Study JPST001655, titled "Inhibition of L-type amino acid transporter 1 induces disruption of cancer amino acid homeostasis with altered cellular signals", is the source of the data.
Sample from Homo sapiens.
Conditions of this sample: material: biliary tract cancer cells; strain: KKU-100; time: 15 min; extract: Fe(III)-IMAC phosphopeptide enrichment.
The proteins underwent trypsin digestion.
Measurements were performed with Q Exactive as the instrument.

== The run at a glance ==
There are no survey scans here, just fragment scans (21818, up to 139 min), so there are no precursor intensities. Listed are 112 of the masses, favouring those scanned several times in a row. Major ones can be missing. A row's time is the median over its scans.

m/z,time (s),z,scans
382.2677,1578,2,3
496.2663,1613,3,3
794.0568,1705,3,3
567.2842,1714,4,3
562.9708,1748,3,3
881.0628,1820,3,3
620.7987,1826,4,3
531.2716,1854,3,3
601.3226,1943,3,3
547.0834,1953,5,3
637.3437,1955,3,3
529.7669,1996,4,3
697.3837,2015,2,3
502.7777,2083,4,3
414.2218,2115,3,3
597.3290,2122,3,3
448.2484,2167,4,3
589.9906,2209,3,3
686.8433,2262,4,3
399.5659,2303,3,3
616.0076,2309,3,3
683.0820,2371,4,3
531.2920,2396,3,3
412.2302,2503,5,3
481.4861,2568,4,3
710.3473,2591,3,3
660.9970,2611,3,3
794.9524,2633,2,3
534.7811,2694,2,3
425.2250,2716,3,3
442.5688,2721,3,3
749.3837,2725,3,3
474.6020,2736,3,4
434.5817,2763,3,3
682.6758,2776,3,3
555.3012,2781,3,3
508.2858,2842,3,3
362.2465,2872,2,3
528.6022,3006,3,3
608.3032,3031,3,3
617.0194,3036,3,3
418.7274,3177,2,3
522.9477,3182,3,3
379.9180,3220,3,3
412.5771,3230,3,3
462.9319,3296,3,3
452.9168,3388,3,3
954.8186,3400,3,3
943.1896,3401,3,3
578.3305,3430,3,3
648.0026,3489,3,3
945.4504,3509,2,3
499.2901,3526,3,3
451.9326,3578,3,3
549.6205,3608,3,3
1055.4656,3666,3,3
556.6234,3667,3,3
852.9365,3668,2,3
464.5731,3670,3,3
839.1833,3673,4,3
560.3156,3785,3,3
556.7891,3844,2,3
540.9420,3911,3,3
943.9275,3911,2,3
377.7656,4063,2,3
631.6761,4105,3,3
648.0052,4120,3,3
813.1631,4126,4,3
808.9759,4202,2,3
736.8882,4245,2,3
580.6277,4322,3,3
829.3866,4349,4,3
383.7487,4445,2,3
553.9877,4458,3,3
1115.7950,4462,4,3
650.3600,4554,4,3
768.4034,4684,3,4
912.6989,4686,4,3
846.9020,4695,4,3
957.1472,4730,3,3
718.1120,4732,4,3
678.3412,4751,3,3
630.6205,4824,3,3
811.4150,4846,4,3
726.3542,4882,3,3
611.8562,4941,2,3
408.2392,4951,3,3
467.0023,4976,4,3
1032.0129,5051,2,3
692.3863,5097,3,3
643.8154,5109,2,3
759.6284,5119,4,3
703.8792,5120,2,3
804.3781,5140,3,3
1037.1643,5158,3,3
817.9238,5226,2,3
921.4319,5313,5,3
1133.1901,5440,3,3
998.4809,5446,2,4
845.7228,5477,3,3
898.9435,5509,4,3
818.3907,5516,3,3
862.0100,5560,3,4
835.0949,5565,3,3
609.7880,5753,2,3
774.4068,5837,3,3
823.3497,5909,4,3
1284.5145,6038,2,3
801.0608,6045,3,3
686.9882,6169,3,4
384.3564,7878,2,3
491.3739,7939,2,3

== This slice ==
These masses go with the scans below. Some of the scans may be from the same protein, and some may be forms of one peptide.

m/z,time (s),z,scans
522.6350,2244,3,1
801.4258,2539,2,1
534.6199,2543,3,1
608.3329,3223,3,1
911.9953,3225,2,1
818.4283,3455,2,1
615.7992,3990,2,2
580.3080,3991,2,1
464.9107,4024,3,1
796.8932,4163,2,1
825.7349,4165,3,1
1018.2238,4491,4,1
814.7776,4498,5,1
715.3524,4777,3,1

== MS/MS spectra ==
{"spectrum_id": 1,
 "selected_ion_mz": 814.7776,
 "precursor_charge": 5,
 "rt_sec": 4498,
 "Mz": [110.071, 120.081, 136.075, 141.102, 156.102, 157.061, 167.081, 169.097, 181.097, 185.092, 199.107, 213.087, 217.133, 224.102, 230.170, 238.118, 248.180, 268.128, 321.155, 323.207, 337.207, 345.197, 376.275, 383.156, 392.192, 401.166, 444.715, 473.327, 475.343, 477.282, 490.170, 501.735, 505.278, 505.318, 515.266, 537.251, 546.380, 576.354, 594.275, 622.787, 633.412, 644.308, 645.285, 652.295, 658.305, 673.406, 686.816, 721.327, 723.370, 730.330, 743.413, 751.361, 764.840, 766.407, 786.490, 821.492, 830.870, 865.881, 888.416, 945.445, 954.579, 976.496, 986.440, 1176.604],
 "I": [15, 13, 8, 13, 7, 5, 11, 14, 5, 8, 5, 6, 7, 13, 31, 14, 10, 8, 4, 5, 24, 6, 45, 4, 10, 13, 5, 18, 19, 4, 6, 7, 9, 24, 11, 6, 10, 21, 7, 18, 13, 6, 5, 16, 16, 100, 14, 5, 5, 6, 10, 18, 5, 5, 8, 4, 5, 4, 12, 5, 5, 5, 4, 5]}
Labelled peaks: 376.275 -> y1 +K[TMT6plex], 505.318 -> y2 +E, 576.354 -> y3 +A, 673.406 -> y4 +P, 337.207 -> y4^2+, 786.490 -> y5 +I, 954.579 -> y7 +PA, 345.197 -> b1 +[TMT6plex]-D, 652.295 -> b3 +FC[Carbamidomethyl], 751.361 -> b4 +V, 888.416 -> b5 +H, 444.715 -> b5^2+, 945.445 -> b6 +G, 501.735 -> b7^2+ +G, 537.251 -> b8^2+ +A, 594.275 -> b10^2+ +GG, 622.787 -> b11^2+ +G, 658.305 -> b12^2+ +A, 686.816 -> b13^2+ +G, 730.330 -> b14^2+ +S, 830.870 -> b17^2+ +SGG, 721.327 -> b14-H2O^2+, 764.840 -> b15-H2O^2+, 723.370 -> a4, 141.102 -> internal PA-CO, 167.081 -> internal PS-H2O, 169.097 -> internal PA, 181.097 -> internal TP-H2O, 185.092 -> internal PS, 199.107 -> internal TP, 213.087 -> internal DP, 401.166 -> internal PSTD, 490.170 -> internal PGS[Phospho]PA, 645.285 -> internal PSTDPF, 110.071 -> imm H, 120.081 -> imm F, 230.170 -> cleaved tag
Suggested sequence: [TMT6plex]-DFC[Carbamidomethyl]VHGGAGGGAGSSGGSSSQTPSTDPFPGS[Phospho]PAIPAEK[TMT6plex]
Certainty: tentative
Other contenders: [TMT6plex]-DFC[Carbamidomethyl]VHGGAGGGAGSSGGSSSQT[Phospho]PSTDPFPGSPAIPAEK[TMT6plex] (speculative); [TMT6plex]-DFC[Carbamidomethyl]VHGGAGGGAGSSGGSSSQTPS[Phospho]TDPFPGSPAIPAEK[TMT6plex] (speculative); [TMT6plex]-DFC[Carbamidomethyl]VHGGAGGGAGSSGGSSS[Phospho]QTPSTDPFPGSPAIPAEK[TMT6plex] (speculative)

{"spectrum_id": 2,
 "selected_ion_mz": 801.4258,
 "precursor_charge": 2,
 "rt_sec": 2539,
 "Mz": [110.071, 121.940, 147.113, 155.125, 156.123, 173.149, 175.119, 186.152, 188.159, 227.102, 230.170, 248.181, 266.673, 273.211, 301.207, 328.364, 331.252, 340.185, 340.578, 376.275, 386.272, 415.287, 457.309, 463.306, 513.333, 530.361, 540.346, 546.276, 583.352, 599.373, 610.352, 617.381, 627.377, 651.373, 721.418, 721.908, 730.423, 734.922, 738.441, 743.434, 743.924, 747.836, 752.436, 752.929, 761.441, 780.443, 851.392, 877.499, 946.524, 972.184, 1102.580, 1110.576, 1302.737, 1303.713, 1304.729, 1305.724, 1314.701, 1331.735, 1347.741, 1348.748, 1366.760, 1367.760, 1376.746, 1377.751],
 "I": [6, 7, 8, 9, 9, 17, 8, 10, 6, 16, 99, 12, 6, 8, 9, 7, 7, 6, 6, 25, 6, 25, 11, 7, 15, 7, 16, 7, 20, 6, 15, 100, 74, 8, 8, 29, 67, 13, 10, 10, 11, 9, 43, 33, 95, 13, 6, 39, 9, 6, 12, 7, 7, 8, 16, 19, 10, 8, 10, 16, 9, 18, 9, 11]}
Labelled peaks: 376.275 -> y1 +K[TMT6plex], 463.306 -> y2 +S, 617.381 -> y4 +PG, 780.443 -> y5 +Y, 877.499 -> y6 +P, 301.207 -> b1 +[TMT6plex]-A, 457.309 -> b2 +R, 599.373 -> y4-H2O, 946.524 -> y7-H3PO4, 540.346 -> b3-H2O, 627.377 -> b4-H3PO4, 273.211 -> a1, 530.361 -> a3, 752.436 -> parent-H3PO4^2+, 230.170 -> cleaved tag
Suggested sequence: [TMT6plex]-ARTS[Phospho]PYPGSK[TMT6plex]
Certainty: good
Other contenders: [TMT6plex]-ART[Phospho]SPYPGSK[TMT6plex] (speculative)

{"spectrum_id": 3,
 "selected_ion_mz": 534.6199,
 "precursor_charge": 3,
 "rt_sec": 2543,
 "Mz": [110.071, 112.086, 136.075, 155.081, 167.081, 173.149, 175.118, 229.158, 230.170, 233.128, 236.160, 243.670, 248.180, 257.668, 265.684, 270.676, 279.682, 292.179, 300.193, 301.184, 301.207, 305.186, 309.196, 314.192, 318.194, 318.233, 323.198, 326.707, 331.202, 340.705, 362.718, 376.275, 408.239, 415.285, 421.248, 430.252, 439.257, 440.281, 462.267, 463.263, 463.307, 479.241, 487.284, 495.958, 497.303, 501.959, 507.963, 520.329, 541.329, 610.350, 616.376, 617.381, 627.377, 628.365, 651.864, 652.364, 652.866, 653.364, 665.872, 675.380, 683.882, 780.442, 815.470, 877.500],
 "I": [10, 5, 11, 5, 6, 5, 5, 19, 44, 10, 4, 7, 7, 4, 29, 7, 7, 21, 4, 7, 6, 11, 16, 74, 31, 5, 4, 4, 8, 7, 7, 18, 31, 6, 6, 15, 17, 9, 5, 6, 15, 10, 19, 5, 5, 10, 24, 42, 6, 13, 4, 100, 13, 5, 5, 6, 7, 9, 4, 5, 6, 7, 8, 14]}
The same neutral mass as scan 2, at another charge and at about the same time. Shared peaks include scan 2's b1, y1, y2, y4, y5 and y6.
Labelled peaks: 376.275 -> y1 +K[TMT6plex], 463.307 -> y2 +S, 520.329 -> y3 +G, 617.381 -> y4 +P, 309.196 -> y4^2+, 780.442 -> y5 +Y, 877.500 -> y6 +P, 301.207 -> b1 +[TMT6plex]-A, 229.158 -> b2^2+ +R, 279.682 -> b3^2+ +T, 440.281 -> b2-NH3, 541.329 -> b3-NH3, 270.676 -> b3-H2O^2+, 627.377 -> b4-H3PO4, 314.192 -> b4-H3PO4^2+, 362.718 -> b5-H3PO4^2+, 501.959 -> parent-H3PO4^3+, 155.081 -> internal PG, 112.086 -> imm R-NH3, 136.075 -> imm Y, 230.170 -> cleaved tag
Suggested sequence: [TMT6plex]-ARTS[Phospho]PYPGSK[TMT6plex]
Certainty: good
Other contenders: -

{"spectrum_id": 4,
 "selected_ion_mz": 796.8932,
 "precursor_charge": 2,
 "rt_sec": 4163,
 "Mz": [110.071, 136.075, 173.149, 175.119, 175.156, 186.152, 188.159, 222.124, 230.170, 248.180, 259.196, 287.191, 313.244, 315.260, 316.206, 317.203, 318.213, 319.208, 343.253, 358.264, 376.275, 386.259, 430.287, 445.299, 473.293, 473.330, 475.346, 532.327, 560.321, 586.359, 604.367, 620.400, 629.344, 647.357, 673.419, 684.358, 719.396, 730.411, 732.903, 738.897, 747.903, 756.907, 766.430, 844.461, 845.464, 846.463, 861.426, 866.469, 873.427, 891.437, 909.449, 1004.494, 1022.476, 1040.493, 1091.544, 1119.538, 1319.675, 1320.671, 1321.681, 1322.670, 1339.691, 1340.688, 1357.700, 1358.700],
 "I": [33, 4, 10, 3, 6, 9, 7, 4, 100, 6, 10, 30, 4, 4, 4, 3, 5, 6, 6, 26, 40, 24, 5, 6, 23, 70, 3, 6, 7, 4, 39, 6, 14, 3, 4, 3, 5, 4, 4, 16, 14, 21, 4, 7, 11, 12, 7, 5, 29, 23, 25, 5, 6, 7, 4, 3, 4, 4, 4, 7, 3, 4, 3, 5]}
Labelled peaks: 376.275 -> y1 +K[TMT6plex], 473.330 -> y2 +P, 604.367 -> y3 +M, 719.396 -> y4 +D, 866.469 -> y5 +F, 287.191 -> b1 +[TMT6plex]-G, 386.259 -> b2 +V, 473.293 -> b3 +S, 560.321 -> b4 +S, 586.359 -> y3-H2O, 629.344 -> b5-H3PO4, 891.437 -> b7-H3PO4, 1022.476 -> b8-H3PO4, 1119.538 -> b9-H3PO4, 259.196 -> a1, 358.264 -> a2, 445.299 -> a3, 532.327 -> a4, 747.903 -> parent-H3PO4^2+, 230.170 -> cleaved tag
Suggested sequence: [TMT6plex]-GVSSS[Phospho]FDMPK[TMT6plex]
Certainty: good
Other contenders: -

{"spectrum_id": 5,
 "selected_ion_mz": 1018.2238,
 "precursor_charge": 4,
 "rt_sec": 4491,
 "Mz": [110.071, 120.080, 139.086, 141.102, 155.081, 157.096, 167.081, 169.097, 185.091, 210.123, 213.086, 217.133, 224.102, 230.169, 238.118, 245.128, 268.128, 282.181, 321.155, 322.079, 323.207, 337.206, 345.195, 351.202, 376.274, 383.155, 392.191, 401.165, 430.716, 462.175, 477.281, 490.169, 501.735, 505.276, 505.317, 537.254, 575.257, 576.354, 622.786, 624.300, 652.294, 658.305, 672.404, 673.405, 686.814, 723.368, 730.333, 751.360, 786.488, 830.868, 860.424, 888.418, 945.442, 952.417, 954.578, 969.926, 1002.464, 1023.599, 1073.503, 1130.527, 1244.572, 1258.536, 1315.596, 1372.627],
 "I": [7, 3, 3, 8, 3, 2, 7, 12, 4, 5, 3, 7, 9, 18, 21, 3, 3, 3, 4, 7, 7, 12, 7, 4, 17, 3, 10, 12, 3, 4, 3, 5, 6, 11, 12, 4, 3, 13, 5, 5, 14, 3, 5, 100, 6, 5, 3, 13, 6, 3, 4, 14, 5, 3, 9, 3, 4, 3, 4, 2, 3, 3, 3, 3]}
Labelled peaks: 376.274 -> y1 +K[TMT6plex], 505.317 -> y2 +E, 576.354 -> y3 +A, 673.405 -> y4 +P, 337.206 -> y4^2+, 786.488 -> y5 +I, 954.578 -> y7 +PA, 345.195 -> b1 +[TMT6plex]-D, 652.294 -> b3 +FC[Carbamidomethyl], 751.360 -> b4 +V, 888.418 -> b5 +H, 945.442 -> b6 +G, 1002.464 -> b7 +G, 501.735 -> b7^2+, 1073.503 -> b8 +A, 537.254 -> b8^2+, 1130.527 -> b9 +G, 1244.572 -> b11 +GG, 622.786 -> b11^2+, 1315.596 -> b12 +A, 658.305 -> b12^2+, 1372.627 -> b13 +G, 686.814 -> b13^2+, 730.333 -> b14^2+ +S, 830.868 -> b17^2+ +SGG, 1023.599 -> y8-H3PO4, 952.417 -> b20-H2O^2+, 624.300 -> a3, 723.368 -> a4, 860.424 -> a5, 141.102 -> internal PA-CO, 155.081 -> internal PG, 157.096 -> internal PS-CO, 167.081 -> internal PS-H2O, 169.097 -> internal PA, 185.091 -> internal PS, 213.086 -> internal DP, 217.133 -> internal PF-CO, 245.128 -> internal PF, 282.181 -> internal PAI, 322.079 -> internal PGS[Phospho], 401.165 -> internal PSTD, 490.169 -> internal PGS[Phospho]PA, 110.071 -> imm H, 120.080 -> imm F, 230.169 -> cleaved tag
Suggested sequence: [TMT6plex]-DFC[Carbamidomethyl]VHGGAGGGAGSSGGSSSQTPSTDPFPGS[Phospho]PAIPAEK[TMT6plex]
Certainty: tentative
Other contenders: [TMT6plex]-DFC[Carbamidomethyl]VHGGAGGGAGSSGGSSSQT[Phospho]PSTDPFPGSPAIPAEK[TMT6plex] (speculative); [TMT6plex]-DFC[Carbamidomethyl]VHGGAGGGAGSSGGS[Phospho]SSQTPSTDPFPGSPAIPAEK[TMT6plex] (speculative); [TMT6plex]-DFC[Carbamidomethyl]VHGGAGGGAGSSGGSSS[Phospho]QTPSTDPFPGSPAIPAEK[TMT6plex] (speculative)

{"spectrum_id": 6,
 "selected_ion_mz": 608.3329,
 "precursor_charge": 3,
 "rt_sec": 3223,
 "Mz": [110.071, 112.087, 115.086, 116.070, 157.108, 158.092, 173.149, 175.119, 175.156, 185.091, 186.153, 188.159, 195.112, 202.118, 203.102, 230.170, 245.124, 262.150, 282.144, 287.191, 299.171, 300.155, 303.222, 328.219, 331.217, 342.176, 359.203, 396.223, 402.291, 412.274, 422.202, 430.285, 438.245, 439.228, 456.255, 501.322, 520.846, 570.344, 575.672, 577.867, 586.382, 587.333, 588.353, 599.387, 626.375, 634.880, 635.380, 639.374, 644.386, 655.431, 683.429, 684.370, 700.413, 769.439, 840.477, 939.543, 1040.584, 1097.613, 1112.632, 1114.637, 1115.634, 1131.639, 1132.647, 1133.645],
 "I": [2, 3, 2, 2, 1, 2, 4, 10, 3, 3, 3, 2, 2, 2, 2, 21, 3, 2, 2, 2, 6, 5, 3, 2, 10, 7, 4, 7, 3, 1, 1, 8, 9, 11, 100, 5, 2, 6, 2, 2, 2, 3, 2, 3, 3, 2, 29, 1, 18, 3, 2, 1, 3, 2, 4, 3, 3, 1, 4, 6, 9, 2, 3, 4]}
Labelled peaks: 175.119 -> y1 +R, 262.150 -> y2 +S, 359.203 -> y3 +P, 456.255 -> y4 +P, 331.217 -> b1 +[TMT6plex]-T, 430.285 -> b2 +V, 501.322 -> b3 +A, 684.370 -> b8^2+, 157.108 -> y1-H2O, 158.092 -> y1-NH3, 245.124 -> y2-NH3, 342.176 -> y3-NH3, 438.245 -> y4-H2O, 439.228 -> y4-NH3, 412.274 -> b2-H2O, 570.344 -> b4-H3PO4, 683.429 -> b5-H3PO4, 520.846 -> b6-H3PO4^2+, 577.867 -> b7-H3PO4^2+, 635.380 -> b8-H3PO4^2+, 303.222 -> a1, 402.291 -> a2, 575.672 -> parent-H3PO4^3+, 185.091 -> internal PS, 195.112 -> internal PP, 282.144 -> internal PPS, 587.333 -> internal K[TMT6plex]ND, 700.413 -> internal IK[TMT6plex]ND, 112.087 -> imm R-NH3, 230.170 -> cleaved tag
Suggested sequence: [TMT6plex]-TVAS[Phospho]IK[TMT6plex]NDPPSR
Certainty: firm
Other contenders: -

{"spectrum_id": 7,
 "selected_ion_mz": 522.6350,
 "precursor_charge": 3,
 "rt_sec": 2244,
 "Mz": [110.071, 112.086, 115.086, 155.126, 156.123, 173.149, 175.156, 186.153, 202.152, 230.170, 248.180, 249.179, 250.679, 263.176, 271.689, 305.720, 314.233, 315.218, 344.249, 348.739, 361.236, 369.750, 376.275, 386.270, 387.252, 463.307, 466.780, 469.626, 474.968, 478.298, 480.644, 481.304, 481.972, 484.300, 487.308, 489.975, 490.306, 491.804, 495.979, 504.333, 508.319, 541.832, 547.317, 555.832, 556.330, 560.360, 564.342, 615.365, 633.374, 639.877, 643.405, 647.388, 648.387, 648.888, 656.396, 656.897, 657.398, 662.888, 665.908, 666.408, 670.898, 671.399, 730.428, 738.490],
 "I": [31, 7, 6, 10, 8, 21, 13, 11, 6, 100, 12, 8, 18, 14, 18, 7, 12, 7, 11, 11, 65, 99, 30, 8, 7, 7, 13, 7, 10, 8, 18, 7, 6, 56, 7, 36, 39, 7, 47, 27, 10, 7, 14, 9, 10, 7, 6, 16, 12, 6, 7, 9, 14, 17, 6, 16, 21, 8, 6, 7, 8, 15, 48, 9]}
Labelled peaks: 376.275 -> y1 +K[TMT6plex], 504.333 -> y2 +Q, 633.374 -> y3 +E, 730.428 -> y4 +P, 386.270 -> b1 +[TMT6plex]-R, 271.689 -> b2^2+ +R, 487.308 -> y2-NH3, 615.365 -> y3-H2O, 541.832 -> y7-H3PO4^2+, 263.176 -> b2-NH3^2+, 738.490 -> b4-H3PO4, 369.750 -> b4-H3PO4^2+, 489.975 -> parent-H3PO4^3+, 112.086 -> imm R-NH3, 230.170 -> cleaved tag, 490.306 -> parent-H3PO4^3+ isotope
Suggested sequence: [TMT6plex]-RRLT[Phospho]PEQK[TMT6plex]
Certainty: firm
Other contenders: -

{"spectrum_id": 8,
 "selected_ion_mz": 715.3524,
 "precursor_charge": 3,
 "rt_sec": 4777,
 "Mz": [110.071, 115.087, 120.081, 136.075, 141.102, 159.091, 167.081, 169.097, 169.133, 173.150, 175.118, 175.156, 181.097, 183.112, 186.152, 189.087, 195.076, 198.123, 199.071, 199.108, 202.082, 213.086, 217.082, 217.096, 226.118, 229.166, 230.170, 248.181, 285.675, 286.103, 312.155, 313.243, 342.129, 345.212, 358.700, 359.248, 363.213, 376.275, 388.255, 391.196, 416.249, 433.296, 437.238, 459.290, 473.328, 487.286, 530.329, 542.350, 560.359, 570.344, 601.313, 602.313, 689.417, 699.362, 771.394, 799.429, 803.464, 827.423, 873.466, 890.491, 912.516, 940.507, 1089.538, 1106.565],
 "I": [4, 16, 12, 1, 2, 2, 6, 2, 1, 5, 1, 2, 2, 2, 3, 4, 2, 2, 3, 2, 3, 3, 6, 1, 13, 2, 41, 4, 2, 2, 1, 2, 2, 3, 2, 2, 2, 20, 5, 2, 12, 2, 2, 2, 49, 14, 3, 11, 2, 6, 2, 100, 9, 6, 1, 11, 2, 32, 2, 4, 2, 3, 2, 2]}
Labelled peaks: 376.275 -> y1 +K[TMT6plex], 473.328 -> y2 +P, 416.249 -> b1 +[TMT6plex]-W, 487.286 -> b2 +A, 602.313 -> b3 +D, 699.362 -> b4 +P, 827.423 -> b5 +Q, 940.507 -> b6 +I, 359.248 -> y1-NH3, 542.350 -> y3-H3PO4, 312.155 -> y3-NH3^2+, 689.417 -> y4-H3PO4, 345.212 -> y4-H3PO4^2+, 803.464 -> y5-H3PO4, 890.491 -> y6-H3PO4, 1106.565 -> y8-H3PO4, 388.255 -> a1, 459.290 -> a2, 799.429 -> a5, 912.516 -> a6, 189.087 -> internal SE-CO, 198.123 -> internal PQ-CO, 199.071 -> internal SE-H2O, 202.082 -> internal SN, 213.086 -> internal DP, 217.082 -> internal SE, 226.118 -> internal PQ, 120.081 -> imm F, 159.091 -> imm W, 230.170 -> cleaved tag
Suggested sequence: [TMT6plex]-WADPQISESNFS[Phospho]PK[TMT6plex]
Certainty: firm
Other contenders: -

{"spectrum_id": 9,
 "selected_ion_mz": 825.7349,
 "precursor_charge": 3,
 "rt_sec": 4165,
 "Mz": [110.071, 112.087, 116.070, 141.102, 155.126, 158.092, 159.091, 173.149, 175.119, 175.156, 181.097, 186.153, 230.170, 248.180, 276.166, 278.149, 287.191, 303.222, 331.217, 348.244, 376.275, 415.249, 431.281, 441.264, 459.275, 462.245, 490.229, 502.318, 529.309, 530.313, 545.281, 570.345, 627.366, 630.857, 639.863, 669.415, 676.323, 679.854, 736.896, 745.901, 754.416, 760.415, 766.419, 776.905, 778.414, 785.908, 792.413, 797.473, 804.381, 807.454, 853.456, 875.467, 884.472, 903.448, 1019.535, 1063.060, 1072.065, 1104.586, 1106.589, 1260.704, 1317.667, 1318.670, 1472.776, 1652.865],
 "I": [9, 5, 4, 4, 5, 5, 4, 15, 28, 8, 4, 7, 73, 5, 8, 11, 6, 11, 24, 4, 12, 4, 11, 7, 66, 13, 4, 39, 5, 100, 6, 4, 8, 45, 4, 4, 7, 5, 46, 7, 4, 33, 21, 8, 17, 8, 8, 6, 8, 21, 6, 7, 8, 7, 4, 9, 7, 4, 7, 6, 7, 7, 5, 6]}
Labelled peaks: 175.119 -> y1 +R, 276.166 -> y2 +T, 462.245 -> y3 +W, 331.217 -> b1 +[TMT6plex]-T, 459.275 -> b2 +Q, 530.313 -> b3 +A, 627.366 -> b4 +P, 158.092 -> y1-NH3, 545.281 -> y4-H3PO4, 676.323 -> y5-H3PO4, 804.381 -> y6-H3PO4, 903.448 -> y7-H3PO4, 1260.704 -> y8-H3PO4, 630.857 -> y8-H3PO4^2+, 1472.776 -> y10-H3PO4, 736.896 -> y10-H3PO4^2+, 441.264 -> b2-H2O, 807.454 -> b6-H3PO4, 1019.535 -> b8-H3PO4, 778.414 -> b10-H2O^2+, 303.222 -> a1, 431.281 -> a2, 502.318 -> a3, 570.345 -> internal PDK[TMT6plex], 669.415 -> internal PDK[TMT6plex]V, 797.473 -> internal PDK[TMT6plex]VQ, 112.087 -> imm R-NH3, 159.091 -> imm W, 230.170 -> cleaved tag
Suggested sequence: [TMT6plex]-TQAPPT[Phospho]PDK[TMT6plex]VQMT[Phospho]WTR
Certainty: firm
Other contenders: -

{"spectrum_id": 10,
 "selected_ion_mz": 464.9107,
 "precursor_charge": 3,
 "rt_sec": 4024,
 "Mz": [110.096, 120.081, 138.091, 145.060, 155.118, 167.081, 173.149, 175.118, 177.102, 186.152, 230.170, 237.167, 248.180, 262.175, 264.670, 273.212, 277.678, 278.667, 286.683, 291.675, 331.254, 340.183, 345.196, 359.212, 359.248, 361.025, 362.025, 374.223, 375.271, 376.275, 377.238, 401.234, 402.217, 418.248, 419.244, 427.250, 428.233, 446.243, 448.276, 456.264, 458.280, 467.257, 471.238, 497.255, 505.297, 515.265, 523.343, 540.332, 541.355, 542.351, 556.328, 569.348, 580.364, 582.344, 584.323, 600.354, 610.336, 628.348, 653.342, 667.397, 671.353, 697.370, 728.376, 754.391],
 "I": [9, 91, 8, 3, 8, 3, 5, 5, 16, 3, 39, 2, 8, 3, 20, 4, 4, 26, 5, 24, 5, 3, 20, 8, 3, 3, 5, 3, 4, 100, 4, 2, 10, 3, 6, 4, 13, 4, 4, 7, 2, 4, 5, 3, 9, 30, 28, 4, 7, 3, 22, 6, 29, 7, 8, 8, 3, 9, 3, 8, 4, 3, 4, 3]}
Labelled peaks: 376.275 -> y1 +K[TMT6plex], 523.343 -> y2 +F, 262.175 -> y2^2+, 580.364 -> y3 +G, 667.397 -> y4 +S, 345.196 -> b1 +[TMT6plex]-D, 446.243 -> b2 +T, 359.248 -> y1-NH3, 428.233 -> b2-H2O, 515.265 -> b3-H3PO4, 628.348 -> b4-H3PO4, 418.248 -> a2, 145.060 -> internal SG, 120.081 -> imm F, 230.170 -> cleaved tag
Suggested sequence: [TMT6plex]-DTS[Phospho]LSGFK[TMT6plex]
Certainty: good
Other contenders: [TMT6plex]-DT[Phospho]SLSGFK[TMT6plex] (speculative)

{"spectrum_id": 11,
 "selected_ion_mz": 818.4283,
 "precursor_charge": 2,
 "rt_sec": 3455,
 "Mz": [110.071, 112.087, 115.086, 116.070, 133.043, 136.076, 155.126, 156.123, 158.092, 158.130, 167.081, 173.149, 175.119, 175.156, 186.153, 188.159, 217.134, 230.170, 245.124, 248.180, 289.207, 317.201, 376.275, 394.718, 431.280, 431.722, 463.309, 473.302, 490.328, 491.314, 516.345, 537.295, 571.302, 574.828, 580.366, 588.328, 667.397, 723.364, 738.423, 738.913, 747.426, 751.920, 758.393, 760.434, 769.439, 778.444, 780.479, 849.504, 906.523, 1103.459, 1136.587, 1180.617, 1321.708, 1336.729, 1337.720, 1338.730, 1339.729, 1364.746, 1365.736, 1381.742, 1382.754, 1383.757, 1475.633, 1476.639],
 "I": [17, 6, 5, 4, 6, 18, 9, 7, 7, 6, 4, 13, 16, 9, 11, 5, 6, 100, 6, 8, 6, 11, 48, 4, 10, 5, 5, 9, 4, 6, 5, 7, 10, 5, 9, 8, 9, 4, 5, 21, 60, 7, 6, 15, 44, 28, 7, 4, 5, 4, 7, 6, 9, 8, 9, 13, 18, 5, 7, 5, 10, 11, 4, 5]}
Relative to scan 10, the neutral mass is about 243.13 Da heavier. Shared peaks include that scan's y1, y3 and y4. Moved by the same mass: that scan's b1 to 588.328 (b3 here).
Labelled peaks: 376.275 -> y1 +K[TMT6plex], 580.366 -> y3 +GF, 667.397 -> y4 +S, 780.479 -> y5 +L, 317.201 -> b1 +[TMT6plex]-S, 473.302 -> b2 +R, 588.328 -> b3 +D, 849.504 -> y6-H3PO4, 571.302 -> b3-NH3, 758.393 -> b5-H3PO4, 289.207 -> a1, 769.439 -> parent-H3PO4^2+, 112.087 -> imm R-NH3, 230.170 -> cleaved tag
Suggested sequence: [TMT6plex]-SRDTS[Phospho]LSGFK[TMT6plex]
Certainty: good
Other contenders: [TMT6plex]-SRDT[Phospho]SLSGFK[TMT6plex] (speculative)

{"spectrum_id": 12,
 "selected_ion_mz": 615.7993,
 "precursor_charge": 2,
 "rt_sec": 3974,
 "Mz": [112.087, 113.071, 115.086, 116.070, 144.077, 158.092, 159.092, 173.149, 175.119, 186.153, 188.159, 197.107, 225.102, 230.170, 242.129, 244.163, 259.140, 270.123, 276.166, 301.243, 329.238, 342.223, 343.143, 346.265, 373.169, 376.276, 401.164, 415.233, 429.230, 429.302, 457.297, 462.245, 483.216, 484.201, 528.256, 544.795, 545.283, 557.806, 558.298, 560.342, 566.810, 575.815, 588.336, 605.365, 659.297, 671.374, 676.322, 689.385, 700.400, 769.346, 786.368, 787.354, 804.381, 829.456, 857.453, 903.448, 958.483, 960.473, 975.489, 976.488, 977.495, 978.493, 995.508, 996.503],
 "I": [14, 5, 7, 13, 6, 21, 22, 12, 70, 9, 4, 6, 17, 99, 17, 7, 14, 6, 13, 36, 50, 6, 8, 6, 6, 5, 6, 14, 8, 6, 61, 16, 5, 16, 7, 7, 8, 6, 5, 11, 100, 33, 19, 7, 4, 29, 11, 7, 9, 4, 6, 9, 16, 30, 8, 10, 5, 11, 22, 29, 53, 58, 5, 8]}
Compared with scan 9, the neutral mass is about 1244.60 Da lighter. Shared peaks include that scan's y1, y2 and y3.
Labelled peaks: 175.119 -> y1 +R, 276.166 -> y2 +T, 462.245 -> y3 +W, 329.238 -> b1 +[TMT6plex]-V, 457.297 -> b2 +Q, 588.336 -> b3 +M, 769.346 -> b4 +T[Phospho], 158.092 -> y1-NH3, 259.140 -> y2-NH3, 545.283 -> y4-H3PO4, 676.322 -> y5-H3PO4, 804.381 -> y6-H3PO4, 671.374 -> b4-H3PO4, 857.453 -> b5-H3PO4, 301.243 -> a1, 429.302 -> a2, 560.342 -> a3, 566.810 -> parent-H3PO4^2+, 112.087 -> imm R-NH3, 159.092 -> imm W, 230.170 -> cleaved tag
Suggested sequence: [TMT6plex]-VQMT[Phospho]WTR
Certainty: firm
Other contenders: -

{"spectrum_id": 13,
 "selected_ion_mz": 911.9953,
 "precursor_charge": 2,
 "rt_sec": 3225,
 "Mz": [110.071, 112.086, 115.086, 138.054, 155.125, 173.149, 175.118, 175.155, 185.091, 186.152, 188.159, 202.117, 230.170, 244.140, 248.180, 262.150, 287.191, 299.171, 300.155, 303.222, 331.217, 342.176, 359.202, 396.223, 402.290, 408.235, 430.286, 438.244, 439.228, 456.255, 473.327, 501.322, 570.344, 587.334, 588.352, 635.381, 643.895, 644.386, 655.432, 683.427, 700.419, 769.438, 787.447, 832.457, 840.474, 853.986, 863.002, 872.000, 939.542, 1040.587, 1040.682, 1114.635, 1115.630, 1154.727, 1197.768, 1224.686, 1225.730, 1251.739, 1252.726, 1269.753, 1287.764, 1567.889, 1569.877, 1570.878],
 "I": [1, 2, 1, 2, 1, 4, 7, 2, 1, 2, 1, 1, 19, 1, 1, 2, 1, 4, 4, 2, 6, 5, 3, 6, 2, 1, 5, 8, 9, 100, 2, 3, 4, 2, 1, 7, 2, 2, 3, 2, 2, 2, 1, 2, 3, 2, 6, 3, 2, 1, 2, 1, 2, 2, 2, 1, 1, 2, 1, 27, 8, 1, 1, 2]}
The same neutral mass as scan 6, in a different charge state and at about the same time. Recurring here: that scan's b1, b2, b3, y1, y2, y3 and y4.
Labelled peaks: 175.118 -> y1 +R, 262.150 -> y2 +S, 359.202 -> y3 +P, 456.255 -> y4 +P, 331.217 -> b1 +[TMT6plex]-T, 430.286 -> b2 +V, 501.322 -> b3 +A, 244.140 -> y2-H2O, 342.176 -> y3-NH3, 438.244 -> y4-H2O, 439.228 -> y4-NH3, 1224.686 -> y9-H3PO4, 570.344 -> b4-H3PO4, 683.427 -> b5-H3PO4, 1040.682 -> b6-H3PO4, 1154.727 -> b7-H3PO4, 1269.753 -> b8-H3PO4, 635.381 -> b8-H3PO4^2+, 303.222 -> a1, 402.290 -> a2, 473.327 -> a3, 863.002 -> parent-H3PO4^2+, 185.091 -> internal PS, 587.334 -> internal K[TMT6plex]ND, 700.419 -> internal IK[TMT6plex]ND, 112.086 -> imm R-NH3, 230.170 -> cleaved tag
Suggested sequence: [TMT6plex]-TVAS[Phospho]IK[TMT6plex]NDPPSR
Certainty: firm
Other contenders: -

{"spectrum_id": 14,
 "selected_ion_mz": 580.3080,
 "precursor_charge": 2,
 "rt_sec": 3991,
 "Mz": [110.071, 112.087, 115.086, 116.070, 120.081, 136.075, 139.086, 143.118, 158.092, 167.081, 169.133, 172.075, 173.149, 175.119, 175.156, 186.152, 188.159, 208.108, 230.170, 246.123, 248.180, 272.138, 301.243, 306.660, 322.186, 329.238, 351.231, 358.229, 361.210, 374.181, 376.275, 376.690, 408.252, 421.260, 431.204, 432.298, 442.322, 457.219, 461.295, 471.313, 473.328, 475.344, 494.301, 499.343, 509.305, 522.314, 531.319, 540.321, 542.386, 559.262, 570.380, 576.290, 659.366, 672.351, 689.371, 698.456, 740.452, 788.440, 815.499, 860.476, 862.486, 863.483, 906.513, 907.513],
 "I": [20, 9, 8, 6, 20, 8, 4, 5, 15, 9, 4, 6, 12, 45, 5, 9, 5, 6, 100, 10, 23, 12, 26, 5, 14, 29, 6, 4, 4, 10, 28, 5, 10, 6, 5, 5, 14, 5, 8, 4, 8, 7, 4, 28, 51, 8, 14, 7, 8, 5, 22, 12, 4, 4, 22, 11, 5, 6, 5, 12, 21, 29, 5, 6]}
Labelled peaks: 175.119 -> y1 +R, 322.186 -> y2 +F, 329.238 -> b1 +[TMT6plex]-V, 442.322 -> b2 +L, 499.343 -> b3 +G, 570.380 -> b4 +A, 158.092 -> y1-NH3, 740.452 -> b6-H3PO4, 301.243 -> a1, 542.386 -> a4, 531.319 -> parent-H3PO4^2+, 112.087 -> imm R-NH3, 120.081 -> imm F, 230.170 -> cleaved tag
Suggested sequence: [TMT6plex]-VLGATS[Phospho]FR
Certainty: good
Other contenders: [TMT6plex]-VLGAT[Phospho]SFR (speculative)

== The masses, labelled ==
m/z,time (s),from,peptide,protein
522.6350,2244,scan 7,[TMT6plex]-RRLT[Phospho]PEQK[TMT6plex],SHROOM3
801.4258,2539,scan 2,[TMT6plex]-ARTS[Phospho]PYPGSK[TMT6plex] (site uncertain),NUDT9
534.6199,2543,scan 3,[TMT6plex]-ARTS[Phospho]PYPGSK[TMT6plex],NUDT9
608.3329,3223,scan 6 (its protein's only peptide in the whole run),[TMT6plex]-TVAS[Phospho]IK[TMT6plex]NDPPSR,KIF2A (rests on one peptide)
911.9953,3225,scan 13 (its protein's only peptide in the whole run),[TMT6plex]-TVAS[Phospho]IK[TMT6plex]NDPPSR,KIF2A (rests on one peptide)
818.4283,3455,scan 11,[TMT6plex]-SRDTS[Phospho]LSGFK[TMT6plex] (site uncertain),SLC12A7
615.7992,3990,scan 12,[TMT6plex]-VQMT[Phospho]WTR,SLC12A7
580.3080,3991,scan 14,[TMT6plex]-VLGATS[Phospho]FR (site uncertain),SHROOM3
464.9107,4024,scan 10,[TMT6plex]-DTS[Phospho]LSGFK[TMT6plex] (site uncertain),SLC12A7
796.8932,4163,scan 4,[TMT6plex]-GVSSS[Phospho]FDMPK[TMT6plex],FGD6
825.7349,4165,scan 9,[TMT6plex]-TQAPPT[Phospho]PDK[TMT6plex]VQMT[Phospho]WTR,SLC12A7
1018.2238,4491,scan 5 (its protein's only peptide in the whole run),[TMT6plex]-DFC[Carbamidomethyl]VHGGAGGGAGSSGGSSSQTPSTDPFPGS[Phospho]PAIPAEK[TMT6plex] (site uncertain),INTS5 (rests on one peptide)
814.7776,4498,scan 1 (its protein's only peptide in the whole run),[TMT6plex]-DFC[Carbamidomethyl]VHGGAGGGAGSSGGSSSQTPSTDPFPGS[Phospho]PAIPAEK[TMT6plex] (only a guess),"INTS5, if the peptide is right (rests on one peptide)"
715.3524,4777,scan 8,[TMT6plex]-WADPQISESNFS[Phospho]PK[TMT6plex],NUDT9

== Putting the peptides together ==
- Scans 2, 3 and 8: 2 peptides of ADP-ribose pyrophosphatase, mitochondrial (NUDT9, Q9BW91). These scans cover residues 65-74 and 110-123 of its 350 residues.
- Scans 7 and 14: 2 peptides of Protein Shroom3 (SHROOM3, Q8TF72). These scans cover residues 935-942 and 1009-1016 of its 1996 residues.
- Scans 9, 10, 11 and 12: 4 peptides of Solute carrier family 12 member 7 (SLC12A7, Q9Y666). These scans cover residues 968-983 and 993-1002 of its 1083 residues.